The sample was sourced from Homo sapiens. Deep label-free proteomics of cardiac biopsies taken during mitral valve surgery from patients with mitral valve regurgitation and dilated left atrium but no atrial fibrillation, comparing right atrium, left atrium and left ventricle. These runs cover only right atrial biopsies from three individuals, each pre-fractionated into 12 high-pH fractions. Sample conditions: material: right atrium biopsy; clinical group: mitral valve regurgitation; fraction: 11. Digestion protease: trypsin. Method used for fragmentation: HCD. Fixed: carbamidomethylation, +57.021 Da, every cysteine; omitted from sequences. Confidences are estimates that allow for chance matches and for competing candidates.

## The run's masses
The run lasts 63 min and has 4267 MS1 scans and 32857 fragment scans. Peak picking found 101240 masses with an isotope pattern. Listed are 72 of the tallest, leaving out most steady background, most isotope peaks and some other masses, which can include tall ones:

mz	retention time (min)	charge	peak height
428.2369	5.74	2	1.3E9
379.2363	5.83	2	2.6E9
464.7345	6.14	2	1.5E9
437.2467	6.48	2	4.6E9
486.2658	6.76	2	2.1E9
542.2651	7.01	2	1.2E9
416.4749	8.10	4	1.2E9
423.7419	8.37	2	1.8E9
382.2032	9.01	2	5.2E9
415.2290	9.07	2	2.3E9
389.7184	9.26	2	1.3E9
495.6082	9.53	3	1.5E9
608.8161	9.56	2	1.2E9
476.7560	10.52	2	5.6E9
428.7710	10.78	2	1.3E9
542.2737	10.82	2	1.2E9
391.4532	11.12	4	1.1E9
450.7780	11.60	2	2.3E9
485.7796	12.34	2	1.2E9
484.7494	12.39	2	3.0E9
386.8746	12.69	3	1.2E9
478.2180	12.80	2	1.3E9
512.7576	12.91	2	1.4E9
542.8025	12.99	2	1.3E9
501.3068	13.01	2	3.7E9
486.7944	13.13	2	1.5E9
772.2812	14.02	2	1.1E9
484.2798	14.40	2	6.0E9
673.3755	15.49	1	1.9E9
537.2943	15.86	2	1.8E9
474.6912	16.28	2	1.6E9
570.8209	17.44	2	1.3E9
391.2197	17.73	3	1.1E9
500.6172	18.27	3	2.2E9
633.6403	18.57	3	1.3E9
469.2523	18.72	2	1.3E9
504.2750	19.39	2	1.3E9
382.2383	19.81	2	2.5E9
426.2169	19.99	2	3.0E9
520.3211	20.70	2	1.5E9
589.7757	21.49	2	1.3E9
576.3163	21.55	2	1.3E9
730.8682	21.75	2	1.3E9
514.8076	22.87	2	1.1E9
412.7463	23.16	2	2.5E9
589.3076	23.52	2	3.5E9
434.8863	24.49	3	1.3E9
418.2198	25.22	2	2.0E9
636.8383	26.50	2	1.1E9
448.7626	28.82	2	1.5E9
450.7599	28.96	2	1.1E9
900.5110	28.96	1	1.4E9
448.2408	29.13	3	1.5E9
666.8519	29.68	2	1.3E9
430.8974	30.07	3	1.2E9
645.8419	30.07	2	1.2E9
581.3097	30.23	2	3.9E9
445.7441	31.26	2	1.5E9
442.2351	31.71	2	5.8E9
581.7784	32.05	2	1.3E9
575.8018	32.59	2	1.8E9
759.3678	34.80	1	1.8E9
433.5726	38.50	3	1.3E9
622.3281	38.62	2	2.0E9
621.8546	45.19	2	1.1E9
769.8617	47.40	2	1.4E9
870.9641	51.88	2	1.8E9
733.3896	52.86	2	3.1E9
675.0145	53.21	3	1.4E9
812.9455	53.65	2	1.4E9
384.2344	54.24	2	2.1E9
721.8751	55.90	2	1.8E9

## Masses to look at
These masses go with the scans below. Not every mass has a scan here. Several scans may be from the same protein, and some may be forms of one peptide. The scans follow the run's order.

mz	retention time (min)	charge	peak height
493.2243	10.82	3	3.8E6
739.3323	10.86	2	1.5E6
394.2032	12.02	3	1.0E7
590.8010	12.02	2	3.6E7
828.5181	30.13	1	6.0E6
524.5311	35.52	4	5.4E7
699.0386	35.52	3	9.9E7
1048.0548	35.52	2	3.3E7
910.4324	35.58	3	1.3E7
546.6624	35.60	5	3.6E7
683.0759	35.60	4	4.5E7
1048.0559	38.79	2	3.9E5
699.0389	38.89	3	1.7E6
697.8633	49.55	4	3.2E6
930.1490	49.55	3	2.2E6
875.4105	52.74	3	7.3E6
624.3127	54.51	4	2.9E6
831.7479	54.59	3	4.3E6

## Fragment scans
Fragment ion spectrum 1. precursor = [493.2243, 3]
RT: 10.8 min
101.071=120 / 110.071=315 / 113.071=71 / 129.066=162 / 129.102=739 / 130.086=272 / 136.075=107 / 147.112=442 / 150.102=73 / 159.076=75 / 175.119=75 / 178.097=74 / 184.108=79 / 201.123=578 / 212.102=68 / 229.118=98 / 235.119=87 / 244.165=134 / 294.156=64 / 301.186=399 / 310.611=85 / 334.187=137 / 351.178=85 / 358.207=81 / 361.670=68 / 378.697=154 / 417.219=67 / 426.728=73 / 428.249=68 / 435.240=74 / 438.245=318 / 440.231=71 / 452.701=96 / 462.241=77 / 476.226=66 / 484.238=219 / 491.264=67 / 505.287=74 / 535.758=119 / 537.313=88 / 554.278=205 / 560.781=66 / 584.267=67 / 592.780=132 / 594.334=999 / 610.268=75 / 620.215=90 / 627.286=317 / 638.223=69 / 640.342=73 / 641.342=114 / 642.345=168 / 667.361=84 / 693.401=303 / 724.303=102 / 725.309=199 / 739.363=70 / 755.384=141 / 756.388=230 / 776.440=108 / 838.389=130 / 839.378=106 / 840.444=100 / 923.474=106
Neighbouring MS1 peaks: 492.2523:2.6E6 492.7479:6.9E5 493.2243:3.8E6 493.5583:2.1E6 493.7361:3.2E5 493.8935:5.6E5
Putative peptide: AGTNMM[Dioxidation]M[Oxidation]VGVHGPK, uncertain / AGTNM[Dioxidation]MM[Oxidation]VGVHGPK, outside chance
Too few site-determining ions to place the modification firmly.
Protein: Filamin-C (FLNC, Q14315)
Assignments (first sequence):
147.112,y1
244.165,y2
301.186,y3
438.245,y4
537.313,y5
594.334,y6
693.401,y7
840.444,y8
129.066,b2
638.223,b6
129.102,y1-H2O
130.086,y1-NH3
776.440,y8-CH4SO
212.102,b3-H2O
620.215,b6-H2O
101.071,a2
294.156,internal GVH
351.178,internal GVHG
110.071,H immonium

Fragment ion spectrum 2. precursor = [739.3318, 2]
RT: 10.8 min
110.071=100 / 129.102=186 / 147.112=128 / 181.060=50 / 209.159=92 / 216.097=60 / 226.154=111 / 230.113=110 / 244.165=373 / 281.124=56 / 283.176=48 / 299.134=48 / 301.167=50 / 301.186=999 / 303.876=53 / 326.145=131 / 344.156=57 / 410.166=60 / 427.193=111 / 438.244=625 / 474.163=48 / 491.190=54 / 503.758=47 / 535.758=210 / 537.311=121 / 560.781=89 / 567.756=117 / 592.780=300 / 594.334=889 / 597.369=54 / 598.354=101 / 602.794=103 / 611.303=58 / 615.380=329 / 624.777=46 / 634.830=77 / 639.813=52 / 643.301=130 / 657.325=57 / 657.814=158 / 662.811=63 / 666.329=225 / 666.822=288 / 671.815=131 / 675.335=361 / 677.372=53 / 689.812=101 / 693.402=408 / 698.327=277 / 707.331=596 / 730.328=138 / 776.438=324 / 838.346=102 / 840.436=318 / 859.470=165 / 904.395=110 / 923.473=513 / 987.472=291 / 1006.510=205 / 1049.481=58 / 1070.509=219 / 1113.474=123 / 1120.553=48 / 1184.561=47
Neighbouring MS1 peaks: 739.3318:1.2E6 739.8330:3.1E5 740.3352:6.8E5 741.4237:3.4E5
Putative peptide: AGTNM[Oxidation]MM[Dioxidation]VGVHGPK, uncertain / AGTNM[Oxidation]M[Dioxidation]MVGVHGPK, outside chance
Too few site-determining ions to place the modification firmly.
Protein: Filamin-C (FLNC, Q14315)
Assignments (first sequence):
147.112,y1
244.165,y2
301.186,y3
438.244,y4
537.311,y5
594.334,y6
693.402,y7
987.472,y9
567.756,y10++
624.777,y11++
230.113,b3
344.156,b4
491.190,b5
129.102,y1-H2O
226.154,y2-H2O
283.176,y3-H2O
1070.509,y10-CH4SO
535.758,y10-CH4SO++
592.780,y11-CH4SO++
326.145,b4-H2O
427.193,b5-CH4SO
474.163,b5-NH3
1113.474,b11-CH4SO
707.331,precursor-CH4SO++
730.328,precursor-H2O++
110.071,H immonium

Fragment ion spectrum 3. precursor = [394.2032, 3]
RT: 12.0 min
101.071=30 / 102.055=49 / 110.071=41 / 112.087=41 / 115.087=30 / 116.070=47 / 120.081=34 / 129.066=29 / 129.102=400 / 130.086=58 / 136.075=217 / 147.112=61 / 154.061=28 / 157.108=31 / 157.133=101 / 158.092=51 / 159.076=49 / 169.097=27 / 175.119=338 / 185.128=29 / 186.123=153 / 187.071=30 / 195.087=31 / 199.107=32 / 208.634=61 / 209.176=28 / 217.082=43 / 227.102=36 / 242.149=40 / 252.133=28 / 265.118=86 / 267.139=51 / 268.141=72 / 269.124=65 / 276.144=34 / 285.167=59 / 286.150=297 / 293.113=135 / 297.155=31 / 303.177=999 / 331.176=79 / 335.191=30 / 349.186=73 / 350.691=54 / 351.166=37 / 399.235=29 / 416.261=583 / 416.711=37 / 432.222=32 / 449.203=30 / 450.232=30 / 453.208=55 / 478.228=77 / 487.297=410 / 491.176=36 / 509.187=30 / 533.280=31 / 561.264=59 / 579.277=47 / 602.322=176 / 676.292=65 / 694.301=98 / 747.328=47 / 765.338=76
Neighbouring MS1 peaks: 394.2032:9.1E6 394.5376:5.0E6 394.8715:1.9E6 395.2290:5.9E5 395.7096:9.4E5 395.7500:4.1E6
Putative peptide: SKYEADAIQR, probable
Protein: Myosin-7B (MYH7B, A7E2Y1)
Assignments:
175.119,y1
303.177,y2
416.261,y3
208.634,y3++
487.297,y4
602.322,y5
268.141,y7+++
579.277,b5
694.301,b6
765.338,b7
157.108,y1-H2O
158.092,y1-NH3
285.167,y2-H2O
286.150,y2-NH3
399.235,y3-NH3
199.107,b2-NH3
561.264,b5-H2O
676.292,b6-H2O
747.328,b7-H2O
157.133,internal AI-CO
159.076,internal AD-CO
185.128,internal AI
187.071,internal AD
242.149,internal IQ
265.118,internal YE-CO
293.113,internal YE
101.071,Q immonium
102.055,E immonium
112.087,R-NH3 immonium
136.075,Y immonium

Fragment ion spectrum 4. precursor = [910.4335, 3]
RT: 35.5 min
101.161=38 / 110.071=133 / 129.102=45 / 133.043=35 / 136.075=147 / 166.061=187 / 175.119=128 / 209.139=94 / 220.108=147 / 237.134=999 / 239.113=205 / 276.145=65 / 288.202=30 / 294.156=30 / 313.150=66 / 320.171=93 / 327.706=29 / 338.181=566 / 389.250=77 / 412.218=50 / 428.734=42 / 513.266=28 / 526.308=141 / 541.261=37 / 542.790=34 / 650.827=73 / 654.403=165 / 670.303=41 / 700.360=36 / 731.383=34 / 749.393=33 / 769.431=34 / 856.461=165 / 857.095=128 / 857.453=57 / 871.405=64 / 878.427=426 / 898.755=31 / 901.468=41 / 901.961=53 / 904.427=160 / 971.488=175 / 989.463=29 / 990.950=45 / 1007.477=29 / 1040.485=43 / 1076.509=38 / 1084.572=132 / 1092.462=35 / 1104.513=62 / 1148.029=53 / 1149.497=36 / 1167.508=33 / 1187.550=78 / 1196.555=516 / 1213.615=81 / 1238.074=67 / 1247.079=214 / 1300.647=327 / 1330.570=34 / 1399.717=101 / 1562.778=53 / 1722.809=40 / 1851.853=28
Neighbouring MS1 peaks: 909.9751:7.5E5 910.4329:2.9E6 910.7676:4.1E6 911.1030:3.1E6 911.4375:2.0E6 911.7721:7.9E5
Putative peptide: VHTPSGAVEECYVSELDSDKHTIR, secure
Protein: Filamin-C (FLNC, Q14315)
Assignments:
175.119,y1
288.202,y2
389.250,y3
526.308,y4
654.403,y5
327.706,y5++
769.431,y6
856.461,y7
428.734,y7++
971.488,y8
1084.572,y9
542.790,y9++
1213.615,y10
1300.647,y11
650.827,y11++
1399.717,y12
700.360,y12++
1562.778,y13
1722.809,y14
1851.853,y15
990.950,y16++
1040.485,y17++
1104.513,y19++
1148.029,y20++
1196.555,y21++
1247.079,y22++
237.134,b2
338.181,b3
749.393,b8
878.427,b9
1007.477,b10
1167.508,b11
1330.570,b12
1187.550,y21-H2O++
1238.074,y22-H2O++
320.171,b3-H2O
731.383,b8-H2O
989.463,b10-H2O
1149.497,b11-H2O
209.139,a2
904.427,precursor-H2O+++
239.113,internal HT
313.150,internal PSGA
412.218,internal PSGAV
541.261,internal PSGAVE
110.071,H immonium
133.043,C(cam) immonium
136.075,Y immonium

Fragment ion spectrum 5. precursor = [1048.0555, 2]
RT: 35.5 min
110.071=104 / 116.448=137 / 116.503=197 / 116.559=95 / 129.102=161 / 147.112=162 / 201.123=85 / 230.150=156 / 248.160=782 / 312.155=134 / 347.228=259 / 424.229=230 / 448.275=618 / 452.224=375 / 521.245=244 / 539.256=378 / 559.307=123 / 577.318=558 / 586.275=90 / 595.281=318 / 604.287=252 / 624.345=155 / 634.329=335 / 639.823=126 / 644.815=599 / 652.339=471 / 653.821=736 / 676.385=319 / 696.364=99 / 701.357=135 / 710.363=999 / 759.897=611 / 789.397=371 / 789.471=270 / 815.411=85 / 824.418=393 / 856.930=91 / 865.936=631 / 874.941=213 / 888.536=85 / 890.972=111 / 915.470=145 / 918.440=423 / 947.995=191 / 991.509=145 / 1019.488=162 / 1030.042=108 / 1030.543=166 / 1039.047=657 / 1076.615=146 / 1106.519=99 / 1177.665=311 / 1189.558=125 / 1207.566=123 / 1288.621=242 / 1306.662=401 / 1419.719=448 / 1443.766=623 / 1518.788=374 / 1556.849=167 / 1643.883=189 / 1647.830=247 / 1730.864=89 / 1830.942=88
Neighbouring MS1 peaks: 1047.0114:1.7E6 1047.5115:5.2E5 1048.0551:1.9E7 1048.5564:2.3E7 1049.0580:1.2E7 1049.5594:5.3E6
Putative peptide: LSGGHSLHETSTVLVETVTK, secure
Protein: Filamin-C (FLNC, Q14315)
Assignments:
147.112,y1
248.160,y2
347.228,y3
448.275,y4
577.318,y5
676.385,y6
789.471,y7
888.536,y8
1076.615,y10
1177.665,y11
1443.766,y13
1556.849,y14
1643.883,y15
890.972,y16++
947.995,y18++
991.509,y19++
201.123,b2
452.224,b5
539.256,b6
652.339,b7
789.397,b8
918.440,b9
1019.488,b10
1106.519,b11
1207.566,b12
604.287,b12++
653.821,b13++
1419.719,b14
710.363,b14++
1518.788,b15
759.897,b15++
1647.830,b16
824.418,b16++
874.941,b17++
129.102,y1-H2O
559.307,y5-H2O
521.245,b6-H2O
634.329,b7-H2O
1189.558,b12-H2O
595.281,b12-H2O++
1288.621,b13-H2O
644.815,b13-H2O++
701.357,b14-H2O++
815.411,b16-H2O++
1730.864,b17-H2O
865.936,b17-H2O++
915.470,b18-H2O++
230.150,a3
424.229,a5
624.345,a7
1039.047,precursor-H2O++
110.071,H immonium

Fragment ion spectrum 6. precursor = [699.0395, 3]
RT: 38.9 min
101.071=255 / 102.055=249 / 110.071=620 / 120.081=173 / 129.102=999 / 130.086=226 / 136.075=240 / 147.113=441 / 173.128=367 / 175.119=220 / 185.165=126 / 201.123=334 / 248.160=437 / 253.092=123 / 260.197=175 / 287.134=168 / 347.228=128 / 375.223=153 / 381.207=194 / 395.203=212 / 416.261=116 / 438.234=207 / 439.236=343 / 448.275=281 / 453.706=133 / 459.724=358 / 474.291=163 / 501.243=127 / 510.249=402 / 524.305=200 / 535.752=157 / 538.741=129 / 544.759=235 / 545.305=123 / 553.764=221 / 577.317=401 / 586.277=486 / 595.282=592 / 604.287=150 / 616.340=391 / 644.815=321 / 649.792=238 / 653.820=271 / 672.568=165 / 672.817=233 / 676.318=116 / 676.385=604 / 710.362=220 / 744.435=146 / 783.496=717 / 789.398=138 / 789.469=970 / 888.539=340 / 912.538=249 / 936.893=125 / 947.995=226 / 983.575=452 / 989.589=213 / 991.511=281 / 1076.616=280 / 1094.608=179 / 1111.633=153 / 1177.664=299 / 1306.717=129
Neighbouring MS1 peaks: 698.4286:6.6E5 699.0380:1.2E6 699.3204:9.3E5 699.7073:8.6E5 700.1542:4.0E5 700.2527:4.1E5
The same neutral mass as scan 5, in a different charge state, but 3 min later. Recurring here: scan 5's y5, y6, y7, y8, y10, y11, y18++ and y19++.
Putative peptide: LSGGHSLHETSTVLVETVTK, secure
Protein: Filamin-C (FLNC, Q14315)
Assignments:
147.113,y1
248.160,y2
347.228,y3
448.275,y4
577.317,y5
676.385,y6
789.469,y7
888.539,y8
989.589,y9
1076.616,y10
1177.664,y11
1306.717,y12
947.995,y18++
991.511,y19++
201.123,b2
789.398,b8
395.203,b8++
459.724,b9++
510.249,b10++
553.764,b11++
604.287,b12++
653.820,b13++
710.362,b14++
129.102,y1-H2O
130.086,y1-NH3
501.243,b10-H2O++
544.759,b11-H2O++
595.282,b12-H2O++
644.815,b13-H2O++
173.128,a2
102.055,E immonium
110.071,H immonium

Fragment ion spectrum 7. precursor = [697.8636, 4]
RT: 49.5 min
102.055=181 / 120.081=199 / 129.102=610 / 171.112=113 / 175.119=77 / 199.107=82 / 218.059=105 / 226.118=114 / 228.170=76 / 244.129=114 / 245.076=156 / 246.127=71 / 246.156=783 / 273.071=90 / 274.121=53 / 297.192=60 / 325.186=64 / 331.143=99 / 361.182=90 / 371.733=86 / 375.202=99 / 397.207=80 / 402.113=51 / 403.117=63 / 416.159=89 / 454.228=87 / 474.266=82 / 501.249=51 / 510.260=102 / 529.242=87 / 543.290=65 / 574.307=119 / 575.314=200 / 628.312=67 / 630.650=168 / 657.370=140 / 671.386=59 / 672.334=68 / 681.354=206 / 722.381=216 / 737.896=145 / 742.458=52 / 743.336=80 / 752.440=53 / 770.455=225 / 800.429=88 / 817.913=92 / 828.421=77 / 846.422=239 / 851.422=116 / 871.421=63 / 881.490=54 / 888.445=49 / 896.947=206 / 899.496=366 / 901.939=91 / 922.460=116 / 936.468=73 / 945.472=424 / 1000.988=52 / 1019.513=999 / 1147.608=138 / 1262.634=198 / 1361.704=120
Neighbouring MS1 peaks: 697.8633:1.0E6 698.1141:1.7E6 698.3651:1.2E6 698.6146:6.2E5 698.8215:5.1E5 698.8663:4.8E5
Putative peptide: VKAFGPGLEPTGCIVDKPAEFTIDAR, secure
Protein: Filamin-C (FLNC, Q14315)
Assignments:
175.119,y1
246.156,y2
361.182,y3
474.266,y4
575.314,y5
722.381,y6
851.422,y7
922.460,y8
1019.513,y9
510.260,y9++
1147.608,y10
574.307,y10++
1262.634,y11
1361.704,y12
681.354,y12++
737.896,y13++
817.913,y14++
846.422,y15++
896.947,y16++
945.472,y17++
630.650,y17+++
228.170,b2
657.370,b7
770.455,b8
899.496,b9
936.468,y17-H2O++
1000.988,y18-H2O++
752.440,b8-H2O
881.490,b9-H2O
742.458,a8
171.112,internal GL
199.107,internal PT
218.059,internal GC
244.129,internal DK
246.127,internal CI-CO
274.121,internal CI
297.192,internal KPA
325.186,internal GPGL
331.143,internal GCI
397.207,internal PGLE
416.159,internal PTGC
529.242,internal PTGCI
628.312,internal PTGCIV
102.055,E immonium
120.081,F immonium

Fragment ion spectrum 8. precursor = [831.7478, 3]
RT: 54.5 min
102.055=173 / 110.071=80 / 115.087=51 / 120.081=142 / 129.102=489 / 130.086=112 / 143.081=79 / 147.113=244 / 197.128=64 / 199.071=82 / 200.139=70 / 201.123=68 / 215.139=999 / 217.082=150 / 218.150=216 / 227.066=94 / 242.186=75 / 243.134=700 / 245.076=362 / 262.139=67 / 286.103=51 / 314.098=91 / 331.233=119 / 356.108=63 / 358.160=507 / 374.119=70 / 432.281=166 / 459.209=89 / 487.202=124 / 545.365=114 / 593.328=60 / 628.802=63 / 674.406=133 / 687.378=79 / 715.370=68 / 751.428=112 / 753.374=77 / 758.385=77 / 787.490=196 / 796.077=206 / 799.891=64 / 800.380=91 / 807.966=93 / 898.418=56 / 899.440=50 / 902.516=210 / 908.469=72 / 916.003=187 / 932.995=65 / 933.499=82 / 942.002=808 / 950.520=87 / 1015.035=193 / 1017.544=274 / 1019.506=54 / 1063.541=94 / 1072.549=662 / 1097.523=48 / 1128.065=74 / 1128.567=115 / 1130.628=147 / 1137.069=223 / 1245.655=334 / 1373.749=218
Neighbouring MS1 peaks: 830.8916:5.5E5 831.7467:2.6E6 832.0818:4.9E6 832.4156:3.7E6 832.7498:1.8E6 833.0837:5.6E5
Putative peptide: LEDECTELKKDIDDLELTLAK at M+2, probable
Protein: Myosin-7B (MYH7B, A7E2Y1)
Assignments:
147.113,y1
218.150,y2
331.233,y3
432.281,y4
545.365,y5
674.406,y6
787.490,y7
902.516,y8
1017.544,y9
1130.628,y10
1245.655,y11
1373.749,y12
687.378,y12++
751.428,y13++
807.966,y14++
243.134,b2
358.160,b3
487.202,b4
129.102,y1-H2O
130.086,y1-NH3
200.139,y2-H2O
201.123,y2-NH3
215.139,a2
459.209,a4
217.082,internal ED-CO
227.066,internal ED-H2O
242.186,internal LK
245.076,internal ED
356.108,internal EDE-H2O
374.119,internal EDE
102.055,E immonium

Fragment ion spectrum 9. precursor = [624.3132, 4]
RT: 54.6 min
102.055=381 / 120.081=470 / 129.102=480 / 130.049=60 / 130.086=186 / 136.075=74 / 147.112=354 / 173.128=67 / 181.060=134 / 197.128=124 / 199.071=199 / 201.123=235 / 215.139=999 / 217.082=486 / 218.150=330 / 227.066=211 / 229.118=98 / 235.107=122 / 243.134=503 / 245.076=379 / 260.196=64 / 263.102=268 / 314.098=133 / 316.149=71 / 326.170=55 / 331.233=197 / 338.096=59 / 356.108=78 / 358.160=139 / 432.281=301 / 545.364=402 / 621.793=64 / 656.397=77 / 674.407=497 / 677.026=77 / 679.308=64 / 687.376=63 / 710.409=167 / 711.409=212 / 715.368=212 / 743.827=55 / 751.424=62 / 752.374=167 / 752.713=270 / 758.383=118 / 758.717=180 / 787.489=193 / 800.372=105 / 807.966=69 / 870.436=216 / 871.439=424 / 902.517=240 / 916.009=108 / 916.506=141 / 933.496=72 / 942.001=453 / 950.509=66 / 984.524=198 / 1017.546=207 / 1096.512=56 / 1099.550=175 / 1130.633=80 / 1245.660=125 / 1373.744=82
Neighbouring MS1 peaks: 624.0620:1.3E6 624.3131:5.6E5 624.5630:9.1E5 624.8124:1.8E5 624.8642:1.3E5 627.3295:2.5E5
Putative peptide: LEDECTELKKDIDDLELTLAK at M+3, probable
Protein: Myosin-7B (MYH7B, A7E2Y1)
Assignments:
147.112,y1
218.150,y2
331.233,y3
432.281,y4
545.364,y5
674.407,y6
787.489,y7
902.517,y8
1017.546,y9
1130.633,y10
1245.660,y11
1373.744,y12
687.376,y12++
751.424,y13++
807.966,y14++
243.134,b2
358.160,b3
129.102,y1-H2O
130.086,y1-NH3
201.123,y2-NH3
656.397,y6-H2O
215.139,a2
217.082,internal ED-CO
227.066,internal ED-H2O
229.118,internal DI
245.076,internal ED
102.055,E immonium

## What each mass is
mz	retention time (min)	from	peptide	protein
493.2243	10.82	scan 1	AGTNMM[Dioxidation]M[Oxidation]VGVHGPK (site uncertain)	FLNC
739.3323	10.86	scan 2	AGTNM[Oxidation]MM[Dioxidation]VGVHGPK (site uncertain)	FLNC
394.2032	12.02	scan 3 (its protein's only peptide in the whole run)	SKYEADAIQR	MYH7B (rests on one peptide)
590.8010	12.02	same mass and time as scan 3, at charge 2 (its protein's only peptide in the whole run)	SKYEADAIQR	MYH7B (rests on one peptide)
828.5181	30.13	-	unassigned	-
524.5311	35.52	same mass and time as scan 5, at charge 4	LSGGHSLHETSTVLVETVTK	FLNC
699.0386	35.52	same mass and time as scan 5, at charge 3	LSGGHSLHETSTVLVETVTK	FLNC
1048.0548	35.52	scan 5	LSGGHSLHETSTVLVETVTK	FLNC
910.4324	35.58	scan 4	VHTPSGAVEECYVSELDSDKHTIR	FLNC
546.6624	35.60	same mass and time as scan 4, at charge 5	VHTPSGAVEECYVSELDSDKHTIR	FLNC
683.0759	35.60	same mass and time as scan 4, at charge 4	VHTPSGAVEECYVSELDSDKHTIR	FLNC
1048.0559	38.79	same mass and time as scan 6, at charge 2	LSGGHSLHETSTVLVETVTK	FLNC
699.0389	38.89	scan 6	LSGGHSLHETSTVLVETVTK	FLNC
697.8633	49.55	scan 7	VKAFGPGLEPTGCIVDKPAEFTIDAR	FLNC
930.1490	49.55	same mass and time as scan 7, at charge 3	VKAFGPGLEPTGCIVDKPAEFTIDAR	FLNC
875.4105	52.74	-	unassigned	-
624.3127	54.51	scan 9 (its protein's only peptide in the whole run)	LEDECTELKKDIDDLELTLAK at M+3	MYH7B (rests on one peptide)
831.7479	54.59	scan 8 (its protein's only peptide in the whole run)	LEDECTELKKDIDDLELTLAK at M+2	MYH7B (rests on one peptide)

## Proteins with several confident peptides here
- Scans 1, 2, 4, 5, 6 and 7: 4 peptides of Filamin-C (FLNC, Q14315). These scans cover residues 670-695, 2444-2467, 2597-2616 and 2663-2676 of its 2725 residues.
- Scans 3, 8 and 9: 2 peptides of Myosin-7B (MYH7B, A7E2Y1). These scans cover residues 992-1012 and 1422-1431 of its 1983 residues.